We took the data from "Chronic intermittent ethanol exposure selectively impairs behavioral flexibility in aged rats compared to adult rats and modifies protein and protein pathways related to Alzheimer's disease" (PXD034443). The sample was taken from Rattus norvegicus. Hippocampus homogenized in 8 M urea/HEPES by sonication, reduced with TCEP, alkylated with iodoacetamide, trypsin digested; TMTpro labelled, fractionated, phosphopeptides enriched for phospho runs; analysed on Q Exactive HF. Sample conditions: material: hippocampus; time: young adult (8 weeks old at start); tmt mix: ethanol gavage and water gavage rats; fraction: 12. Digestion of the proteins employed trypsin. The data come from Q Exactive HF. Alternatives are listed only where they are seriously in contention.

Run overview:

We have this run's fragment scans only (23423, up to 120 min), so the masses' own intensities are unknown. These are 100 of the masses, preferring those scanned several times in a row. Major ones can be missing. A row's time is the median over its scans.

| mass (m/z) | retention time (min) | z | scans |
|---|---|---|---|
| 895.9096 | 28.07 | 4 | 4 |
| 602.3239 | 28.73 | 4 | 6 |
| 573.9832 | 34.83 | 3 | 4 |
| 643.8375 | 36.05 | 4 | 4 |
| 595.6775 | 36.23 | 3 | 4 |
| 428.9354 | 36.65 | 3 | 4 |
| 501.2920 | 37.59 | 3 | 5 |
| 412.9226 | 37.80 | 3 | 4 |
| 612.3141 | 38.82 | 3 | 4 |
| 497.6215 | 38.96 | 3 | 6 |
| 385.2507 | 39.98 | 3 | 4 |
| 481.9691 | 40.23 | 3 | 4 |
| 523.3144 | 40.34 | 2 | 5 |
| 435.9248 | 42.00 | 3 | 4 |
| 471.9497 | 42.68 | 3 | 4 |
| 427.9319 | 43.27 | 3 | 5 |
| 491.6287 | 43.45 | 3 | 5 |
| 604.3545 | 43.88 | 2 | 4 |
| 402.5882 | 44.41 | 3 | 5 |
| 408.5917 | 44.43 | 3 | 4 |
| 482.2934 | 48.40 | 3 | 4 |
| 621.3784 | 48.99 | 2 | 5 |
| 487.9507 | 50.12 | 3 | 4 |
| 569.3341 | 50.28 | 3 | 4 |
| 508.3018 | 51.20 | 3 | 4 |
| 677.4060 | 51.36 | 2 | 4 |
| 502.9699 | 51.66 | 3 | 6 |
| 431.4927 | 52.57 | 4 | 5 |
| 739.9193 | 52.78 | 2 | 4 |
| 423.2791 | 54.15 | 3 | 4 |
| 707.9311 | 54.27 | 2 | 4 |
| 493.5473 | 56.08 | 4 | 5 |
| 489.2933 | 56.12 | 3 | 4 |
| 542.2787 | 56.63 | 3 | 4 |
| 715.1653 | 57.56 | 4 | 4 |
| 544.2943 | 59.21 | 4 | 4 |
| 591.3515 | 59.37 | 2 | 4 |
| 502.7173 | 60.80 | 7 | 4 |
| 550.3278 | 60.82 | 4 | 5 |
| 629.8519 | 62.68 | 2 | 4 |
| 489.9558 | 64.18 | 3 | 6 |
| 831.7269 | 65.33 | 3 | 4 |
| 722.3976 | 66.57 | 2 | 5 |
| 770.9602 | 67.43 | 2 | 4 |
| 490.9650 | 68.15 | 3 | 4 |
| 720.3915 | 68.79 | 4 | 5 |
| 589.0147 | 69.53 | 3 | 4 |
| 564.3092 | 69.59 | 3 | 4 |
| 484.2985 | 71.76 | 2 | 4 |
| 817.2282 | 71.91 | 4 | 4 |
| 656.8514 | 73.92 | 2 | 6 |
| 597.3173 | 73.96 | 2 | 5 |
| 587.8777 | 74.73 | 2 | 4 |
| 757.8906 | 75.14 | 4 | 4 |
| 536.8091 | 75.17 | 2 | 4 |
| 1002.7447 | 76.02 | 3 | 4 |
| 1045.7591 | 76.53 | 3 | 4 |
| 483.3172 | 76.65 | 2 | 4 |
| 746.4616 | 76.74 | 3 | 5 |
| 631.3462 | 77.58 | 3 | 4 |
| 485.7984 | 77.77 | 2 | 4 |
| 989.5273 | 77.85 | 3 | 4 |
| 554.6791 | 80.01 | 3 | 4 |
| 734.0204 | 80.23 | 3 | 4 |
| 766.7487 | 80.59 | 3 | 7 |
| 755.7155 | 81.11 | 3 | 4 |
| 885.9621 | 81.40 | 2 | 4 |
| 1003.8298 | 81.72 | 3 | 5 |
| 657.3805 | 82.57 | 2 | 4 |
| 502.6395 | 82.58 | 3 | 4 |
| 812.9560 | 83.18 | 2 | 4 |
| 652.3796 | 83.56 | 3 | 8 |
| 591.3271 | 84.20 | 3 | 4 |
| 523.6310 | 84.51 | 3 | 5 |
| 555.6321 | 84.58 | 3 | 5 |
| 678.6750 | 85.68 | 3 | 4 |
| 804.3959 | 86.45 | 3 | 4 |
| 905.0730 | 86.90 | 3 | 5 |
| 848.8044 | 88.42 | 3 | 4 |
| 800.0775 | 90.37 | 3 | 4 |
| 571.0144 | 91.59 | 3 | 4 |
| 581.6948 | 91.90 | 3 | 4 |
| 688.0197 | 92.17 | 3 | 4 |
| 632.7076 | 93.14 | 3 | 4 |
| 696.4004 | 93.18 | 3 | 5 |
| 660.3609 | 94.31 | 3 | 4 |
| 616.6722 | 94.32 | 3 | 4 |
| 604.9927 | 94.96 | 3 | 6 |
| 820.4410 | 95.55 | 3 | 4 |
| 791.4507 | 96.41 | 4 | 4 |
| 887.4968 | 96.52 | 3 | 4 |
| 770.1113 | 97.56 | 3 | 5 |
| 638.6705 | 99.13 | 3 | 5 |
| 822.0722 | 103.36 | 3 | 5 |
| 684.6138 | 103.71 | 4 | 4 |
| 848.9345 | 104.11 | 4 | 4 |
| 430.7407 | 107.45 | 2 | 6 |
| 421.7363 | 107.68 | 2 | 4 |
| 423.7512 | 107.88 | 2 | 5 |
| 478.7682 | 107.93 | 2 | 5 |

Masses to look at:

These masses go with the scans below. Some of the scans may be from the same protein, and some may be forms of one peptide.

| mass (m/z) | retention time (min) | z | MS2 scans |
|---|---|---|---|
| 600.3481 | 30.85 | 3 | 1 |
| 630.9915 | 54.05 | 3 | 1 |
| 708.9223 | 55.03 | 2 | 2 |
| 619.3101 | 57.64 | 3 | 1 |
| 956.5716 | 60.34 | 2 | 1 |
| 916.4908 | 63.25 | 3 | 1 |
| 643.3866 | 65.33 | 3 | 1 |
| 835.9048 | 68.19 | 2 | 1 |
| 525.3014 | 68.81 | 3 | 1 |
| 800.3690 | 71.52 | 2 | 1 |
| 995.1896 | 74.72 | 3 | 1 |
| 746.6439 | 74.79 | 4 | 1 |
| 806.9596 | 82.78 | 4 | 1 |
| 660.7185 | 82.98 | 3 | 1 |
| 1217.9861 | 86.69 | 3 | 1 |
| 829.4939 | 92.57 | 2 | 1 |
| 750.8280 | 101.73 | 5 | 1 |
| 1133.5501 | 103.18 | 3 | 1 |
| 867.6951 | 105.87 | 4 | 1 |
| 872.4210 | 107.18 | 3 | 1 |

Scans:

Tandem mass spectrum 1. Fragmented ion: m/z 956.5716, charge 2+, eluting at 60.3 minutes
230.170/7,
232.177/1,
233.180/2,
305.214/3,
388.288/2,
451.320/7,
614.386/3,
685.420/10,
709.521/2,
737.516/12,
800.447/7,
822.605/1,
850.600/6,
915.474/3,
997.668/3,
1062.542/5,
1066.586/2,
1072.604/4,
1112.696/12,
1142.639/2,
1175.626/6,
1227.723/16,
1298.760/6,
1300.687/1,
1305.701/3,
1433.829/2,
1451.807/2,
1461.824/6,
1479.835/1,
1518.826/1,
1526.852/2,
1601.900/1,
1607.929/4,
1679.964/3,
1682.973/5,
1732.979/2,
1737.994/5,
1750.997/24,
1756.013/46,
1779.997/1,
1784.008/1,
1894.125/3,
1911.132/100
ID: [+304.2071]-K[+304.2071]IFDDAYK[+304.2071] [high]
From: Vesicle-fusing ATPase (Nsf, Q9QUL6)
Peak annotations:
  451.320 y1
  614.386 y2
  685.420 y3
  800.447 y4
  915.474 y5
  1062.542 y6
  1175.626 y7
  737.516 b1
  850.600 b2
  997.668 b3
  1112.696 b4
  1227.723 b5
  1298.760 b6
  1461.824 b7
  709.521 a1
  822.605 a2
  1433.829 a7
  305.214 cleaved tag

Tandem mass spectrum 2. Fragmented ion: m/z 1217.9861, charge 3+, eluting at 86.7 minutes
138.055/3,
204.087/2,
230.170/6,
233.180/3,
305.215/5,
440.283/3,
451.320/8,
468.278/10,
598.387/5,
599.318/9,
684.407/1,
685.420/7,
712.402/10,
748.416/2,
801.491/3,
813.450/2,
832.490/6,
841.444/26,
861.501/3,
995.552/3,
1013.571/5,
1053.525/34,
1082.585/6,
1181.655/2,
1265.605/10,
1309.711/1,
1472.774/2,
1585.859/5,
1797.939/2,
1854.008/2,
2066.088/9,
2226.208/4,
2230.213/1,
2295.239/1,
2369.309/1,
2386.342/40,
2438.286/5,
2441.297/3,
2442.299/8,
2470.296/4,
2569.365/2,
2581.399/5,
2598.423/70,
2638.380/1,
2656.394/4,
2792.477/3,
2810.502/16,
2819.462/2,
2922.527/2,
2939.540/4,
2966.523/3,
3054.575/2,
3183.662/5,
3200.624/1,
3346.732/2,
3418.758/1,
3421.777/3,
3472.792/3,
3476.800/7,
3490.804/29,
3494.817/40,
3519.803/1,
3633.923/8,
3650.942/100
ID: [+304.2071]-YMLEPDPDK[+304.2071]RPDIYQVSYFSFK[+304.2071] selected as M+1 [high]
From: AP2-associated protein kinase 1 (Aak1, P0C1X8)
Peak annotations:
  451.320 y1
  598.387 y2
  685.420 y3
  832.490 y4
  995.552 y5
  1082.585 y6
  1181.655 y7
  1309.711 y8
  1472.774 y9
  1585.859 y10
  1797.939 y12
  2386.342 y14
  2598.423 y16
  2810.502 y18
  2939.540 y19
  3183.662 y21
  468.278 b1
  599.318 b2
  712.402 b3
  841.444 b4
  1053.525 b6
  1265.605 b8
  1854.008 b10
  2066.088 b12
  2470.296 b15
  2569.365 b16
  2656.394 b17
  2819.462 b18
  2966.523 b19
  3200.624 b21
  2369.309 y14-NH3
  2581.399 y16-NH3
  2792.477 y18-H2O
  2922.527 y19-NH3
  2638.380 b17-H2O
  440.283 a1
  684.407 a3
  813.450 a4
  2442.299 a15
  3650.942 p
  801.491 PDK[+304.2071]R internal
  1013.571 PDPDK[+304.2071]R internal
  305.215 cleaved tag

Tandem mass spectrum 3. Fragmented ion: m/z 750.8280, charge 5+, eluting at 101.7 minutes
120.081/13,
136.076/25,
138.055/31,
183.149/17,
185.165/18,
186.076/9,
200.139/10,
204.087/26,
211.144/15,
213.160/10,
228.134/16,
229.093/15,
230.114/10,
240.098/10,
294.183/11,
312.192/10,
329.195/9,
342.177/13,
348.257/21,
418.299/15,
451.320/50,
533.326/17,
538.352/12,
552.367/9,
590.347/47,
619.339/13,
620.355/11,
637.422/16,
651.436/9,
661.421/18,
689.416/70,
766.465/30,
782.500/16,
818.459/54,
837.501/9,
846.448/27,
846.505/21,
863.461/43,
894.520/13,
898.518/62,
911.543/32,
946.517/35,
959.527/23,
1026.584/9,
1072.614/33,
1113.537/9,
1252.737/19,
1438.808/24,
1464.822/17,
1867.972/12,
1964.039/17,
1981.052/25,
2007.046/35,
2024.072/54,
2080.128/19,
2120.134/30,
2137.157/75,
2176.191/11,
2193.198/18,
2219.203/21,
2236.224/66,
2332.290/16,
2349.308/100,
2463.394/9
ID: [+304.2071]-IDGVEQLNNILVIGMTNRPDLIDEALLRPGR selected as M+1 [medium]; or [+304.2071]-IDGVEQLN[+0.9840]NILVIGMTNRPDLIDEALLRPGR [very low]; or [+304.2071]-IDGVEQLNN[+0.9840]ILVIGMTNRPDLIDEALLRPGR [very low]
A deamidated peptide is hard to tell from a heavier isotope of the unmodified one.
From: Vesicle-fusing ATPase (Nsf, Q9QUL6)
Peak annotations for the leading candidate:
  329.195 y3
  782.500 y7
  911.543 y8
  1252.737 y11
  1464.822 y13
  2024.072 y18
  2137.157 y19
  2236.224 y20
  2349.308 y21
  418.299 b1
  533.326 b2
  590.347 b3
  689.416 b4
  818.459 b5
  946.517 b6
  894.520 y8-NH3
  2007.046 y18-NH3
  2120.134 y19-NH3
  2219.203 y20-NH3
  2332.290 y21-NH3
  661.421 a4
  185.165 LV-CO internal
  200.139 LN-CO internal
  213.160 LV internal
  228.134 LN internal
  229.093 NN internal
  342.177 LNN internal

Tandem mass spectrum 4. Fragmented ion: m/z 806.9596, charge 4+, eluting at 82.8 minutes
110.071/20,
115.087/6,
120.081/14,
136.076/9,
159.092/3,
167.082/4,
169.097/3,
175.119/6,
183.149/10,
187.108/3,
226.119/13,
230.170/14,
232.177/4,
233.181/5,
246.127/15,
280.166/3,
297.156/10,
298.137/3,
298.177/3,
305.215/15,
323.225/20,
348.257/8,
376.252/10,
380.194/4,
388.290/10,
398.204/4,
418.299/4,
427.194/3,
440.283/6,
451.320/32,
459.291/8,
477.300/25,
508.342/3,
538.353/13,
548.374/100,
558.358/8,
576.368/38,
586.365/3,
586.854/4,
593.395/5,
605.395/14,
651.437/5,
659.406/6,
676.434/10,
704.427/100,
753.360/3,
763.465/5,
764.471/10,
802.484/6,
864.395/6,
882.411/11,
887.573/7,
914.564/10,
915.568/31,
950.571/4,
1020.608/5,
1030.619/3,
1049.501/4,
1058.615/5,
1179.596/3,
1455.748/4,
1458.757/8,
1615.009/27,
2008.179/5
ID: [+304.2071]-ATVQPLPQATGPSNQPSLLASVSQPK[+304.2071] [fairly high]
From: AP2-associated protein kinase 1 (Aak1, P0C1X8)
Peak annotations:
  451.320 y1
  548.374 y2
  676.434 y3
  763.465 y4
  1020.608 y7
  376.252 b1
  477.300 b2
  576.368 b3
  704.427 b4
  914.564 b6
  659.406 y3-NH3
  459.291 b2-H2O
  558.358 b3-H2O
  348.257 a1
  169.097 SV-H2O internal
  187.108 SV internal
  226.119 QP internal
  280.166 PSL-H2O internal
  297.156 PQA internal
  298.177 PSL internal
  398.204 PQAT internal
  427.194 PSNQ internal
  305.215 cleaved tag

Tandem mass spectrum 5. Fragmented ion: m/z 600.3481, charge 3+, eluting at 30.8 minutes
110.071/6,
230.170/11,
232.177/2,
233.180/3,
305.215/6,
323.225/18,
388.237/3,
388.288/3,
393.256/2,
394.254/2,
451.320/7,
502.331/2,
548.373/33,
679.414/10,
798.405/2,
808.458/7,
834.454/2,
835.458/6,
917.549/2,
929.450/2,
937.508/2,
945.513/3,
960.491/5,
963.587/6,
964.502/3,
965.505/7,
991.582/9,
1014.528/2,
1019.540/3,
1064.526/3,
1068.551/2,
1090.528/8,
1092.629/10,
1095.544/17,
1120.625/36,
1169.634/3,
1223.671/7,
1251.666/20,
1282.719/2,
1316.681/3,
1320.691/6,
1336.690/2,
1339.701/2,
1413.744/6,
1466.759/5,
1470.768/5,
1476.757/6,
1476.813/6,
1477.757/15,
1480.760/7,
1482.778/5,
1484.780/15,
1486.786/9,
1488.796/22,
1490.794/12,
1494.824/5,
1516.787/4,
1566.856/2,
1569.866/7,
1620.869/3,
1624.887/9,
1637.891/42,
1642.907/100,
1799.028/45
ID: not identified

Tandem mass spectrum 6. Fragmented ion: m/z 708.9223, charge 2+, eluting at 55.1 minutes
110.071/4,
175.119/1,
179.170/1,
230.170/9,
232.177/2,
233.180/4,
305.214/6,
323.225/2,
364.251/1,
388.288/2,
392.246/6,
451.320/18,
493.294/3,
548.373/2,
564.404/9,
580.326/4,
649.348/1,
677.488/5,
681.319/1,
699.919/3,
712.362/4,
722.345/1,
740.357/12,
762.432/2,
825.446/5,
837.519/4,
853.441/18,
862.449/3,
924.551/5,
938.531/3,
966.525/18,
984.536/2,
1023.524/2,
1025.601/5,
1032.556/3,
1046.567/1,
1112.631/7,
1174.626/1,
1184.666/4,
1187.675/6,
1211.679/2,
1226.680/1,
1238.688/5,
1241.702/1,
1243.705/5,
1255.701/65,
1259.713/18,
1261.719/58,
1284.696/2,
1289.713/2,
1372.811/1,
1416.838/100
ID: [+304.2071]-STSC[+57.0215]LLK[+304.2071] [high]
From: Testis expressed 2 (Tex2, G3V9L1)
Peak annotations:
  451.320 y1
  564.404 y2
  677.488 y3
  837.519 y4
  924.551 y5
  1025.601 y6
  392.246 b1
  493.294 b2
  580.326 b3
  740.357 b4
  853.441 b5
  966.525 b6
  722.345 b4-H2O
  364.251 a1
  712.362 a4
  825.446 a5
  938.531 a6
  699.919 p-H2O^2
  1416.838 p
  305.214 cleaved tag

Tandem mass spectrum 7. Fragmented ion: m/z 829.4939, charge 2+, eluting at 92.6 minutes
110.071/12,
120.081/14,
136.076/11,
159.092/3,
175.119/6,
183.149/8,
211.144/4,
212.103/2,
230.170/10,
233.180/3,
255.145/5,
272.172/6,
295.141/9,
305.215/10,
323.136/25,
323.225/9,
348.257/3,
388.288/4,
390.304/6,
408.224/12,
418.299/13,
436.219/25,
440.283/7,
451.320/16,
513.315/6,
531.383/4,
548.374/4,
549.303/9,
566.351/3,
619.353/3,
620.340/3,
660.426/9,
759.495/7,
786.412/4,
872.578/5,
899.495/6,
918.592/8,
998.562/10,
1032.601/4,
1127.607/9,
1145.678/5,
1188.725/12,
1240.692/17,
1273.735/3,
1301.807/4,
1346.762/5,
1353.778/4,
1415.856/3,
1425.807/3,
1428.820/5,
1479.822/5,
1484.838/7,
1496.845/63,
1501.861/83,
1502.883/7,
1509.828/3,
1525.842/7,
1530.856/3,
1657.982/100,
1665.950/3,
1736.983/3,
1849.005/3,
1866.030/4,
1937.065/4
ID: [+304.2071]-LLEVLSGEQLPR [high]
From: Spectrin, beta, non-erythrocytic 4 (Sptbn4, A0A0G2K677)
Peak annotations:
  175.119 y1
  272.172 y2
  513.315 y4
  786.412 y7
  899.495 y8
  998.562 y9
  1127.607 y10
  1240.692 y11
  418.299 b1
  531.383 b2
  660.426 b3
  759.495 b4
  872.578 b5
  1145.678 b8
  1273.735 b9
  255.145 y2-NH3
  390.304 a1
  1657.982 p
  305.215 cleaved tag

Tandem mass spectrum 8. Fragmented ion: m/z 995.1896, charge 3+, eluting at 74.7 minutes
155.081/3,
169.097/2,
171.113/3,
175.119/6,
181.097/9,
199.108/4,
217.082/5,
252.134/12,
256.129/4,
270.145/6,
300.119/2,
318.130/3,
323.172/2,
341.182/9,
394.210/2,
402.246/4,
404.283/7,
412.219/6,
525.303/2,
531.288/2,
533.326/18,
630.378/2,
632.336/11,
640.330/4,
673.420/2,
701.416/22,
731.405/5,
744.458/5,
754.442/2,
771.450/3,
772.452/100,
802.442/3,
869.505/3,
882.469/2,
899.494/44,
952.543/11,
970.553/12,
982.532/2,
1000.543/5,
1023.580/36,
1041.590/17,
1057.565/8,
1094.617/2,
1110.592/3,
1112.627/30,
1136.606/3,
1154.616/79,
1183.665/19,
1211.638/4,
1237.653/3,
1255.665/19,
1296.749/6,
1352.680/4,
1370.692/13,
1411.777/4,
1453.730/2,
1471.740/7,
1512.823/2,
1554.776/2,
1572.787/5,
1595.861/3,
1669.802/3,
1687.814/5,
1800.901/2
ID: [+304.2071]-VEPAAPTAAALDTTDTPGTPAVTEQVR [high]
From: Spectrin, beta, non-erythrocytic 4 (Sptbn4, A0A0G2K677)
Peak annotations:
  175.119 y1
  402.246 y3
  531.288 y4
  632.336 y5
  731.405 y6
  802.442 y7
  899.494 y8
  1000.543 y9
  1057.565 y10
  1154.616 y11
  1255.665 y12
  1370.692 y13
  1471.740 y14
  1572.787 y15
  1687.814 y16
  1800.901 y17
  404.283 b1
  533.326 b2
  630.378 b3
  701.416 b4
  772.452 b5
  869.505 b6
  970.553 b7
  1041.590 b8
  1112.627 b9
  1183.665 b10
  1296.749 b11
  1411.777 b12
  1512.823 b13
  882.469 y8-NH3
  982.532 y9-H2O
  1136.606 y11-H2O
  1237.653 y12-H2O
  1352.680 y13-H2O
  1453.730 y14-H2O
  1554.776 y15-H2O
  1669.802 y16-H2O
  754.442 b5-H2O
  952.543 b7-H2O
  1023.580 b8-H2O
  1094.617 b9-H2O
  1595.861 b14-H2O
  673.420 a4
  744.458 a5
  155.081 PG internal
  169.097 PA internal
  171.113 AV internal
  181.097 PT-H2O internal
  199.108 PT internal
  217.082 DT internal
  252.134 APT-H2O internal
  256.129 TPG internal
  270.145 APT internal
  300.119 DTT-H2O internal
  318.130 DTT internal
  341.182 AAPT internal
  412.219 PTAAA internal
  525.303 PTAAAL internal

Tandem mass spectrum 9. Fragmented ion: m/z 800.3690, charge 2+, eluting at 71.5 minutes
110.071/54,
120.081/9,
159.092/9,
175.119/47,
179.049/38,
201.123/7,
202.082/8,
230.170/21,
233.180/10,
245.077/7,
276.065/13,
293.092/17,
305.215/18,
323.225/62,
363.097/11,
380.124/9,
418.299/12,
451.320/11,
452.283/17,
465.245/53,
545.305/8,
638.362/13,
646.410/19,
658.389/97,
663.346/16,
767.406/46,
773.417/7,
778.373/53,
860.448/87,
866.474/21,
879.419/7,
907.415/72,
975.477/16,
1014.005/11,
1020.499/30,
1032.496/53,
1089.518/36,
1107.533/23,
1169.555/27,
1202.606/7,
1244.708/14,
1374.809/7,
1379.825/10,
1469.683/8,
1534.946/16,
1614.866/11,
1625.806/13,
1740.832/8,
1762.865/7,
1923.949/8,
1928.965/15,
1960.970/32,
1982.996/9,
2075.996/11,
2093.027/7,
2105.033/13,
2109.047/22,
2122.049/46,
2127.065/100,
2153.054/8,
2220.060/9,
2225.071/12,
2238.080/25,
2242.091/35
ID: [+304.2071]-C[+57.0215]PTDELSLSNC[+57.0215] [high]
From: Vesicle-fusing ATPase (Nsf, Q9QUL6)
Peak annotations:
  179.049 y1
  293.092 y2
  380.124 y3
  465.245 b1
  663.346 b3
  778.373 b4
  907.415 b5
  1020.499 b6
  1107.533 b7
  276.065 y2-NH3
  363.097 y3-NH3
  1089.518 b7-H2O
  1202.606 b8-H2O
  879.419 a5
  305.215 cleaved tag

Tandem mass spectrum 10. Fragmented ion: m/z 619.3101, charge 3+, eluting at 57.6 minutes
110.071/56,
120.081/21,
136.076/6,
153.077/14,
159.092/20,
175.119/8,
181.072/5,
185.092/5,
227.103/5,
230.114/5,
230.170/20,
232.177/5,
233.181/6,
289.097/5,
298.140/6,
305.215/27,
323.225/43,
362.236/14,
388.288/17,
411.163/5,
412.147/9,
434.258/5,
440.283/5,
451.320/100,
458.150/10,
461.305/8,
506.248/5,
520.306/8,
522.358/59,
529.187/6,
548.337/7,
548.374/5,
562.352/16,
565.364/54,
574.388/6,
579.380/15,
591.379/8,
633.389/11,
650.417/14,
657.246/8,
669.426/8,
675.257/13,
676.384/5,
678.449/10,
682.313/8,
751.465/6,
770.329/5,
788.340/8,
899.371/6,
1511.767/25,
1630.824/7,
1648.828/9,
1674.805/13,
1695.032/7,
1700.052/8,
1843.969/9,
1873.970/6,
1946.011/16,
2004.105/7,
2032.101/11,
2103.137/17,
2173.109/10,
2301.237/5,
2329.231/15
ID: QC[+57.0215]WAELESTTQAK[+304.2071] [high]
From: Spectrin, beta, non-erythrocytic 4 (Sptbn4, A0A0G2K677)
Peak annotations:
  451.320 y1
  522.358 y2
  650.417 y3
  751.465 y4
  289.097 b2
  675.257 b5
  788.340 b6
  633.389 y3-NH3
  458.150 b3-NH3
  529.187 b4-NH3
  657.246 b5-H2O
  770.329 b6-H2O
  899.371 b7-H2O
  159.092 imm W
  305.215 cleaved tag

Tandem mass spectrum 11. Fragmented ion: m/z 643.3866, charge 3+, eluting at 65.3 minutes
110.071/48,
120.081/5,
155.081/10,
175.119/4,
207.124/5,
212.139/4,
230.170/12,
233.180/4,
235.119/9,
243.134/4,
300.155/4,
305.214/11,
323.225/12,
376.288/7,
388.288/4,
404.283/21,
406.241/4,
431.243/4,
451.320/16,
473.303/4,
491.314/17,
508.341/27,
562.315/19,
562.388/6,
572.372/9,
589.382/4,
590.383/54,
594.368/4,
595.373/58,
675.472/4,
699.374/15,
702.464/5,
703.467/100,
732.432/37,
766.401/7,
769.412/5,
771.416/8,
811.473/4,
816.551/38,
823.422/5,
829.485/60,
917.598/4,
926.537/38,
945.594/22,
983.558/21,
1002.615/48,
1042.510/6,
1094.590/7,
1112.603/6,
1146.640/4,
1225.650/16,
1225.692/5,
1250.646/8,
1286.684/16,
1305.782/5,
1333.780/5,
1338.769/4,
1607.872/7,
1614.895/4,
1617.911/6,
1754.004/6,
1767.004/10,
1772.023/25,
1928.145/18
ID: [+304.2071]-VSVLLEGPPHSGK[+304.2071] [high]
From: Vesicle-fusing ATPase (Nsf, Q9QUL6)
Peak annotations:
  451.320 y1
  508.341 y2
  595.373 y3
  732.432 y4
  829.485 y5
  926.537 y6
  983.558 y7
  1112.603 y8
  1225.692 y9
  1338.769 y10
  404.283 b1
  491.314 b2
  590.383 b3
  703.467 b4
  816.551 b5
  945.594 b6
  1002.615 b7
  1333.780 b10
  811.473 y5-H2O
  406.241 y5-H2O^2
  1094.590 y8-H2O
  473.303 b2-H2O
  572.372 b3-H2O
  376.288 a1
  562.388 a3
  675.472 a4
  917.598 a6
  1305.782 a10
  1928.145 p
  155.081 GP internal
  207.124 PH-CO internal
  235.119 PH internal
  243.134 LE internal
  300.155 LEG internal
  110.071 imm H
  305.214 cleaved tag

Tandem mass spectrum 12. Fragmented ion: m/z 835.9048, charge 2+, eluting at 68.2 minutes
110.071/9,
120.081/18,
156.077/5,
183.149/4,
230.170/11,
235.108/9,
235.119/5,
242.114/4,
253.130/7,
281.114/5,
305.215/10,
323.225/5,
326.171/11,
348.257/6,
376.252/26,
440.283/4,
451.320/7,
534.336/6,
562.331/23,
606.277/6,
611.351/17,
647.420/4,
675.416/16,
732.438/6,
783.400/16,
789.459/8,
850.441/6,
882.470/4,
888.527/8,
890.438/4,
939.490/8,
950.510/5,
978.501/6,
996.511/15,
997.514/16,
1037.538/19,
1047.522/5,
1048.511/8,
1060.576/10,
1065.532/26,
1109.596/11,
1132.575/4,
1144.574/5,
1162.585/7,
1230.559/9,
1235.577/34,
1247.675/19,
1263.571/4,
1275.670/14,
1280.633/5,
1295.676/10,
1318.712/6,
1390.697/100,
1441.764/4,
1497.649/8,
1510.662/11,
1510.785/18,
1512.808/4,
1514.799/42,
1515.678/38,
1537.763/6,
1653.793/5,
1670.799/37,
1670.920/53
ID: [+304.2071]-MREEGASPLDFD [high]
From: Vesicle-fusing ATPase (Nsf, Q9QUL6)
Peak annotations:
  281.114 y2
  606.277 y5
  850.441 b4
  978.501 b6
  1065.532 b7
  1162.585 b8
  1275.670 b9
  1390.697 b10
  1537.763 b11
  890.438 b5-NH3
  1047.522 b7-H2O
  1048.511 b7-NH3
  1144.574 b8-H2O
  950.510 a6
  1037.538 a7
  1247.675 a9
  1670.799 p
  326.171 PLD internal
  120.081 imm F
  305.215 cleaved tag

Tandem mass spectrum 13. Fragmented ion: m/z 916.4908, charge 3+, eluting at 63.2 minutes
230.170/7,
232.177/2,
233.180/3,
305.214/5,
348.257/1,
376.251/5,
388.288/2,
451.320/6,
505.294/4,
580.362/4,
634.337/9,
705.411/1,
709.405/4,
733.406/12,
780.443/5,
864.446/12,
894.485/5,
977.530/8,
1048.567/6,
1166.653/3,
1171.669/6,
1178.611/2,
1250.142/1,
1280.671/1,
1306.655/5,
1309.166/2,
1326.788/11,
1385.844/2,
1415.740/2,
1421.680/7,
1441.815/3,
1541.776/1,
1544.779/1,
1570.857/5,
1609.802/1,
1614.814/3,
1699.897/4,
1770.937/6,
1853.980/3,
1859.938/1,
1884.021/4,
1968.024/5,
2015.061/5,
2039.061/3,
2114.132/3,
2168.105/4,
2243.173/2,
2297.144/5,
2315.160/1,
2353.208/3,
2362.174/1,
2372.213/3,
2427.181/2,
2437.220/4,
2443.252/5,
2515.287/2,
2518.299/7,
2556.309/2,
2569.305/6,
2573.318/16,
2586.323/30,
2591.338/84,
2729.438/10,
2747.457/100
ID: [+304.2071]-AEEVMLAEEDK[+304.2071]NAEEK[+304.2071] [high]
From: Voltage-dependent N-type calcium channel subunit alpha-1B (Cacna1b, Q02294)
Peak annotations:
  451.320 y1
  580.362 y2
  709.405 y3
  780.443 y4
  894.485 y5
  1326.788 y6
  1441.815 y7
  1570.857 y8
  1699.897 y9
  1770.937 y10
  1884.021 y11
  2015.061 y12
  2114.132 y13
  2243.173 y14
  2372.213 y15
  376.251 b1
  505.294 b2
  634.337 b3
  733.406 b4
  864.446 b5
  977.530 b6
  1048.567 b7
  1306.655 b9
  1421.680 b10
  1853.980 b11
  1968.024 b12
  2039.061 b13
  2168.105 b14
  2297.144 b15
  348.257 a1
  705.411 a4
  2747.457 p
  305.214 cleaved tag

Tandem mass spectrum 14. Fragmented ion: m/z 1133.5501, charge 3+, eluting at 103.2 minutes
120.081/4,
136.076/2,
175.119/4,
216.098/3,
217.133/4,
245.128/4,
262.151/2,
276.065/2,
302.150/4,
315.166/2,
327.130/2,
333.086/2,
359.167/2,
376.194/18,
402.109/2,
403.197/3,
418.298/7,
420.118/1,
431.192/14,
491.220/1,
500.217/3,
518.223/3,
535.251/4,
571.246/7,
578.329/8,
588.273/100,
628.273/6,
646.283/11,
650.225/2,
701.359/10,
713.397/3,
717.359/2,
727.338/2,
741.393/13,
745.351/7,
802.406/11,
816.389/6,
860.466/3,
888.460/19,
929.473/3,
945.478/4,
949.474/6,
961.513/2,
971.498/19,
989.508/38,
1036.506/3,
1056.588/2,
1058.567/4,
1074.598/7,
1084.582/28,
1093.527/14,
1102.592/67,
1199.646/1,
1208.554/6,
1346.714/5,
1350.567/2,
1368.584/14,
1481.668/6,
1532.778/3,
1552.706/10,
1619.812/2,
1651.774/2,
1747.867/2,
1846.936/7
ID: [+304.2071]-LC[+57.0215]YFTLPFGESQVAIC[+57.0215]DGSFTIPDNSR [high]
From: AP2-associated protein kinase 1 (Aak1, P0C1X8)
Peak annotations:
  175.119 y1
  262.151 y2
  376.194 y3
  491.220 y4
  588.273 y5
  701.359 y6
  802.406 y7
  949.474 y8
  1036.506 y9
  1093.527 y10
  1208.554 y11
  1368.584 y12
  1481.668 y13
  1552.706 y14
  1651.774 y15
  418.298 b1
  578.329 b2
  741.393 b3
  888.460 b4
  989.508 b5
  1102.592 b6
  1199.646 b7
  1346.714 b8
  1532.778 b10
  1619.812 b11
  1747.867 b12
  1846.936 b13
  359.167 y3-NH3
  571.246 y5-NH3
  1350.567 y12-H2O
  971.498 b5-H2O
  1084.582 b6-H2O
  713.397 a3
  860.466 a4
  961.513 a5
  1074.598 a6
  216.098 SQ internal
  217.133 PF-CO internal
  245.128 PF internal
  276.065 C[+57.0215]D internal
  302.150 PFG internal
  315.166 SQV internal
  327.130 PDN internal
  333.086 C[+57.0215]DG internal
  420.118 C[+57.0215]DGS internal
  431.192 PFGE internal
  518.223 PFGES internal
  646.283 PFGESQ internal
  120.081 imm F
  136.076 imm Y

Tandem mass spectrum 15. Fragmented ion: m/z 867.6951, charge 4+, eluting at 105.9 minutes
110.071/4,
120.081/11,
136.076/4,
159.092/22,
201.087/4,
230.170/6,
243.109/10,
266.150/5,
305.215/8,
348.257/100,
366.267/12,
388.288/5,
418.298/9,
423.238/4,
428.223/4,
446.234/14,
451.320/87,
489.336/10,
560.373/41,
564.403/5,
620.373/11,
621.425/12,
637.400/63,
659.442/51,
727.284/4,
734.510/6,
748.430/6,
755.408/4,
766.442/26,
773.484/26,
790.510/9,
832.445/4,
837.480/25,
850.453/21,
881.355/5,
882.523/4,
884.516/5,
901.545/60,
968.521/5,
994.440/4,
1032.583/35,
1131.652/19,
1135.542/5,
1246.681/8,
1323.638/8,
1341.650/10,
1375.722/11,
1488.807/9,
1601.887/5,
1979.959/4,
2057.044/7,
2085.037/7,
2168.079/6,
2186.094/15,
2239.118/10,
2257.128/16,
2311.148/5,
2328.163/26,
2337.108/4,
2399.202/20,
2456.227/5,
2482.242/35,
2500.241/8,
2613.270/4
ID: [+304.2071]-LAAVNQMVDELIEC[+57.0215]GHTAAATMAEWK[+304.2071] [high]
From: Spectrin, beta, non-erythrocytic 4 (Sptbn4, A0A0G2K677)
Peak annotations:
  451.320 y1
  637.400 y2
  766.442 y3
  837.480 y4
  968.521 y5
  1979.959 y15
  2337.108 y18
  418.298 b1
  489.336 b2
  560.373 b3
  659.442 b4
  773.484 b5
  901.545 b6
  1032.583 b7
  1131.652 b8
  1246.681 b9
  1375.722 b10
  1488.807 b11
  1601.887 b12
  2085.037 b16
  2186.094 b17
  2257.128 b18
  2328.163 b19
  2399.202 b20
  2500.241 b21
  620.373 y2-NH3
  748.430 y3-H2O
  884.516 b6-NH3
  2168.079 b17-H2O
  2239.118 b18-H2O
  2311.148 b19-NH3
  2482.242 b21-H2O
  2613.270 b22-H2O
  2057.044 a16
  201.087 AE internal
  243.109 NQ internal
  110.071 imm H
  159.092 imm W
  305.215 cleaved tag

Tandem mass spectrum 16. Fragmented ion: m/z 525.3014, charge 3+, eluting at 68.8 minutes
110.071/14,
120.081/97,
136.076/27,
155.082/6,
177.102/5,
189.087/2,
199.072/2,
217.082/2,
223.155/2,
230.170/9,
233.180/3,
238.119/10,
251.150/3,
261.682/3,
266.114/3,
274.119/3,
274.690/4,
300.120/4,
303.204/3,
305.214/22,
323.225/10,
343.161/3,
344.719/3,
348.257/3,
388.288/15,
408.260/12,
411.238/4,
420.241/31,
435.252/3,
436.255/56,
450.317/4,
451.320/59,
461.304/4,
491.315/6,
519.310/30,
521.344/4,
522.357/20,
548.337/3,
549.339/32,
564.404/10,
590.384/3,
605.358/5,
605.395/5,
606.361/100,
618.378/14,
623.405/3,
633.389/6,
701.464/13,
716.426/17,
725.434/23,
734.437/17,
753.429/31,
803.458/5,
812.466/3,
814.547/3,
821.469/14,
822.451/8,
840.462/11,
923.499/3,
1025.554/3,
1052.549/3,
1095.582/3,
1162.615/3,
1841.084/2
ID: [+304.2071]-MIGFSET[-18.0106]AK[+304.2071] [low]; or [+304.2071]-MIGFSE[-18.0106]TAK[+304.2071] [very low]
Positional isomers that this scan does not fully resolve.
From: Vesicle-fusing ATPase (Nsf, Q9QUL6)
Peak annotations for the leading candidate:
  451.320 y1
  522.357 y2
  261.682 y2^2
  605.395 y3
  303.204 y3^2
  734.437 y4
  821.469 y5
  411.238 y5^2
  1025.554 y7
  436.255 b1
  549.339 b2
  606.361 b3
  753.429 b4
  840.462 b5
  1052.549 b7
  716.426 y4-H2O
  803.458 y5-H2O
  822.451 b5-H2O
  408.260 a1
  521.344 a2
  725.434 a4
  812.466 a5
  155.082 T[-18.0106]A internal
  189.087 SE-CO internal
  199.072 SE-H2O internal
  217.082 SE internal
  300.120 SET[-18.0106] internal
  120.081 imm F
  305.214 cleaved tag

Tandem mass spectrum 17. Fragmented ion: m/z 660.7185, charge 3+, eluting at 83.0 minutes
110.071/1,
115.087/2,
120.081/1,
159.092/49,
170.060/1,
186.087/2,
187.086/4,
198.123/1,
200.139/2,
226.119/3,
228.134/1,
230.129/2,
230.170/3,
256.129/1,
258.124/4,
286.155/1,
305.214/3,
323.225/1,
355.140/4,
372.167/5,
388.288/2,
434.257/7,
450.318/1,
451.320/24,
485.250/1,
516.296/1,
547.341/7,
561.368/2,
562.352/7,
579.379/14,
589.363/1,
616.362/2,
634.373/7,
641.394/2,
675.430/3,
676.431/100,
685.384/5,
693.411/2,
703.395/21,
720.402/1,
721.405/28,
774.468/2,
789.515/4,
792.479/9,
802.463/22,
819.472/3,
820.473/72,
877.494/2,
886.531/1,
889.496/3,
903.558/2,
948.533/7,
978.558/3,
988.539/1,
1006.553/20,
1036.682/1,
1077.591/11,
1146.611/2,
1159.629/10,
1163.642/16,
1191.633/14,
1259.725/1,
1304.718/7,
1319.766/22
ID: [+304.2071]-EISSVWANLPQK[+304.2071] [high]
From: Voltage-dependent N-type calcium channel subunit alpha-1B (Cacna1b, Q02294)
Peak annotations:
  451.320 y1
  579.379 y2
  676.431 y3
  789.515 y4
  903.558 y5
  434.257 b1
  547.341 b2
  634.373 b3
  721.405 b4
  820.473 b5
  1006.553 b6
  1077.591 b7
  1191.633 b8
  1304.718 b9
  561.368 y2-H2O
  562.352 y2-NH3
  886.531 y5-NH3
  616.362 b3-H2O
  703.395 b4-H2O
  802.463 b5-H2O
  988.539 b6-H2O
  693.411 a4
  792.479 a5
  978.558 a6
  1163.642 a8
  186.087 AN internal
  198.123 PQ-CO internal
  200.139 NL-CO internal
  226.119 PQ internal
  228.134 NL internal
  230.129 WA-CO internal
  258.124 WA internal
  286.155 VW internal
  372.167 WAN internal
  485.250 WANL internal
  159.092 imm W
  305.214 cleaved tag

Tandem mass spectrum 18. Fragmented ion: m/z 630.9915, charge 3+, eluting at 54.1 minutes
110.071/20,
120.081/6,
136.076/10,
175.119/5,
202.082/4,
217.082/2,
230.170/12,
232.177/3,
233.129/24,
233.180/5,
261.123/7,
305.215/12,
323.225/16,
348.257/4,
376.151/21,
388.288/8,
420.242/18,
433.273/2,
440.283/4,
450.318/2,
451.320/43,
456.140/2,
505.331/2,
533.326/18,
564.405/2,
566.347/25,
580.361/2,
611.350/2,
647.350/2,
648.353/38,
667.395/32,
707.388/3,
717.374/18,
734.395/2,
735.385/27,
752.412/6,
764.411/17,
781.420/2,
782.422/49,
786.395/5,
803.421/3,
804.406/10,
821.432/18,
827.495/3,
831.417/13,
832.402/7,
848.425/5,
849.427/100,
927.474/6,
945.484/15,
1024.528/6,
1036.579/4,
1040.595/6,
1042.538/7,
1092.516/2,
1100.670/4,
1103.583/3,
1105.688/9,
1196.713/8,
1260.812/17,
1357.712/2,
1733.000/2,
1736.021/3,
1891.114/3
ID: [+304.2071]-N[+0.9840]IDSNPYDTDK[+304.2071] [high]
From: Vesicle-fusing ATPase (Nsf, Q9QUL6)
Peak annotations:
  451.320 y1
  566.347 y2
  667.395 y3
  782.422 y4
  945.484 y5
  1042.538 y6
  420.242 b1
  533.326 b2
  648.353 b3
  735.385 b4
  849.427 b5
  764.411 y4-H2O
  927.474 y5-H2O
  1024.528 y6-H2O
  717.374 b4-H2O
  831.417 b5-H2O
  832.402 b5-NH3
  1092.516 b7-NH3
  505.331 a2
  707.388 a4
  821.432 a5
  202.082 SN internal
  217.082 DT internal
  233.129 PY-CO internal
  261.123 PY internal
  376.151 PYD internal
  136.076 imm Y
  305.215 cleaved tag

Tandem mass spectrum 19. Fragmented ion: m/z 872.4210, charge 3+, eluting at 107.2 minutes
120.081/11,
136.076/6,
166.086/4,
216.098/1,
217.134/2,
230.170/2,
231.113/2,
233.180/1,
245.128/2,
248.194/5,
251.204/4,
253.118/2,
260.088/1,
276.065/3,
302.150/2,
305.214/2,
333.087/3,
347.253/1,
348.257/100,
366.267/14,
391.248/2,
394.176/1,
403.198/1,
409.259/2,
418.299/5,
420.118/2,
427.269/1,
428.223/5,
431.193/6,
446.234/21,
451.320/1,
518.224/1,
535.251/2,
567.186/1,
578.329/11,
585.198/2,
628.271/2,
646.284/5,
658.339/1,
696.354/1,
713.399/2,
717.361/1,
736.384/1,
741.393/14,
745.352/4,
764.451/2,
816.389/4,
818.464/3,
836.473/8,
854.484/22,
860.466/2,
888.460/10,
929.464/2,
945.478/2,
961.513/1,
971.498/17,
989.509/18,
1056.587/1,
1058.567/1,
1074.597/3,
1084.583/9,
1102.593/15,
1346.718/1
Compared with scan 14, this peptide measures about 783.39 Da lighter. Shared peaks include that scan's b1, b2, b3, b4, b5, b6 and b8. Moved by the same mass: scan 14's y8 to 166.086 (y1 here), y9 to 253.118 (y2 here), y12 to 585.198 (y5 here).
ID: [+304.2071]-LC[+57.0215]YFTLPFGESQVAIC[+57.0215]DGSF [high]
From: AP2-associated protein kinase 1 (Aak1, P0C1X8)
Peak annotations:
  166.086 y1
  253.118 y2
  585.198 y5
  418.299 b1
  578.329 b2
  741.393 b3
  888.460 b4
  989.509 b5
  1102.593 b6
  1346.718 b8
  567.186 y5-H2O
  971.498 b5-H2O
  1084.583 b6-H2O
  713.399 a3
  860.466 a4
  961.513 a5
  1074.597 a6
  260.088 DGS internal
  302.150 PFG internal
  333.087 C[+57.0215]DG internal
  420.118 C[+57.0215]DGS internal
  431.193 PFGE internal
  518.224 PFGES internal
  646.284 PFGESQ internal
  120.081 imm F
  136.076 imm Y
  305.214 cleaved tag

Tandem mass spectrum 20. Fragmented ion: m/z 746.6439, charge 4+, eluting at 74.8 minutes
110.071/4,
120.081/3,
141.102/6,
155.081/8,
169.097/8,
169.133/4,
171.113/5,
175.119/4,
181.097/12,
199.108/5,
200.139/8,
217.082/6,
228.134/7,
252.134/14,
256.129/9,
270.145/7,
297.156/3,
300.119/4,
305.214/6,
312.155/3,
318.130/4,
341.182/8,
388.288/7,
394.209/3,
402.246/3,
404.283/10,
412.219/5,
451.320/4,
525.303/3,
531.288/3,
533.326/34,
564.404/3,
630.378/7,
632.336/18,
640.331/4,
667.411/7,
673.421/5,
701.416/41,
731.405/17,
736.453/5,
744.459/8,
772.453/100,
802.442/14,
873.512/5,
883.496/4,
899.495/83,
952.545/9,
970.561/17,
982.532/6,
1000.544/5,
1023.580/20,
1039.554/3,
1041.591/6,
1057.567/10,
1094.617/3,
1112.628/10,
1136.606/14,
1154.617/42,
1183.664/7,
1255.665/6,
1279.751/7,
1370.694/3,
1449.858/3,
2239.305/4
Same neutral mass as scan 8, at another charge and at about the same time. Recurring here: that scan's y6, y7, y8, y9, y10, y11, y12 and y13.
ID: [+304.2071]-VEPAAPTAAALDTTDTPGTPAVTEQVR [high]
From: Spectrin, beta, non-erythrocytic 4 (Sptbn4, A0A0G2K677)
Peak annotations:
  175.119 y1
  402.246 y3
  531.288 y4
  632.336 y5
  731.405 y6
  802.442 y7
  899.495 y8
  1000.544 y9
  1057.567 y10
  1154.617 y11
  1255.665 y12
  1370.694 y13
  404.283 b1
  533.326 b2
  630.378 b3
  701.416 b4
  772.453 b5
  970.561 b7
  1041.591 b8
  1112.628 b9
  1183.664 b10
  982.532 y9-H2O
  1039.554 y10-H2O
  1136.606 y11-H2O
  952.545 b7-H2O
  1023.580 b8-H2O
  1094.617 b9-H2O
  673.421 a4
  744.459 a5
  141.102 PA-CO internal
  155.081 PG internal
  169.097 PA internal
  171.113 AV internal
  181.097 PT-H2O internal
  199.108 PT internal
  200.139 QV-CO internal
  217.082 DT internal
  228.134 QV internal
  252.134 APT-H2O internal
  256.129 TPG internal
  270.145 APT internal
  300.119 DTT-H2O internal
  318.130 DTT internal
  341.182 AAPT internal
  412.219 PTAAA internal
  525.303 PTAAAL internal
  305.214 cleaved tag

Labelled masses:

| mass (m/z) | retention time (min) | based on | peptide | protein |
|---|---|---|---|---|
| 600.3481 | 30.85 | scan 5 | unassigned | - |
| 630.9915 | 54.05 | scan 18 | [+304.2071]-N[+0.9840]IDSNPYDTDK[+304.2071] | Nsf |
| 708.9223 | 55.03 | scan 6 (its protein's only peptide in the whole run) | [+304.2071]-STSC[+57.0215]LLK[+304.2071] | Tex2 (rests on one peptide) |
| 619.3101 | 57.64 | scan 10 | QC[+57.0215]WAELESTTQAK[+304.2071] | Sptbn4 |
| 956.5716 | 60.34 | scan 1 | [+304.2071]-K[+304.2071]IFDDAYK[+304.2071] | Nsf |
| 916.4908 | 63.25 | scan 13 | [+304.2071]-AEEVMLAEEDK[+304.2071]NAEEK[+304.2071] | Cacna1b |
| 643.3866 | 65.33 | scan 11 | [+304.2071]-VSVLLEGPPHSGK[+304.2071] | Nsf |
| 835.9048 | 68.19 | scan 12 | [+304.2071]-MREEGASPLDFD | Nsf |
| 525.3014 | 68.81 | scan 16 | [+304.2071]-MIGFSET[-18.0106]AK[+304.2071] (site uncertain) | Nsf |
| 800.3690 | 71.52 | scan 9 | [+304.2071]-C[+57.0215]PTDELSLSNC[+57.0215] | Nsf |
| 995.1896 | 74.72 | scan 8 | [+304.2071]-VEPAAPTAAALDTTDTPGTPAVTEQVR | Sptbn4 |
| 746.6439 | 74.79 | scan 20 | [+304.2071]-VEPAAPTAAALDTTDTPGTPAVTEQVR | Sptbn4 |
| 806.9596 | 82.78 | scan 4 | [+304.2071]-ATVQPLPQATGPSNQPSLLASVSQPK[+304.2071] | Aak1 |
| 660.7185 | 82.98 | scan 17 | [+304.2071]-EISSVWANLPQK[+304.2071] | Cacna1b |
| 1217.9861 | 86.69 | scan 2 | [+304.2071]-YMLEPDPDK[+304.2071]RPDIYQVSYFSFK[+304.2071] selected as M+1 | Aak1 |
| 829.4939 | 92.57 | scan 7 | [+304.2071]-LLEVLSGEQLPR | Sptbn4 |
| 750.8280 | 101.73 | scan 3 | [+304.2071]-IDGVEQLNNILVIGMTNRPDLIDEALLRPGR selected as M+1 (uncertain) | Nsf |
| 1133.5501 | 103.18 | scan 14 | [+304.2071]-LC[+57.0215]YFTLPFGESQVAIC[+57.0215]DGSFTIPDNSR | Aak1 |
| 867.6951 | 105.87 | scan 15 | [+304.2071]-LAAVNQMVDELIEC[+57.0215]GHTAAATMAEWK[+304.2071] | Sptbn4 |
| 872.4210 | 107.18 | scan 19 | [+304.2071]-LC[+57.0215]YFTLPFGESQVAIC[+57.0215]DGSF | Aak1 |

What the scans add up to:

- Scans 1, 3, 9, 11, 12, 16 and 18: 7 peptides of Vesicle-fusing ATPase (Nsf, Q9QUL6). These scans cover residues 11-21, 106-116, 358-388, 537-549, 573-581, 587-594 and 733-744 of its 744 residues.
- Scans 2, 4, 14 and 19: 4 peptides of AP2-associated protein kinase 1 (Aak1, P0C1X8). These scans cover residues 255-281, 291-312 and 393-418 of its 962 residues.
- Scans 7, 8, 10, 15 and 20: 4 peptides of Spectrin, beta, non-erythrocytic 4 (Sptbn4, A0A0G2K677). These scans cover residues 147-158, 1434-1446, 1828-1853 and 2246-2272 of its 2609 residues.
- Scans 13 and 17: 2 peptides of Voltage-dependent N-type calcium channel subunit alpha-1B (Cacna1b, Q02294). These scans cover residues 395-410 and 1824-1835 of its 2336 residues.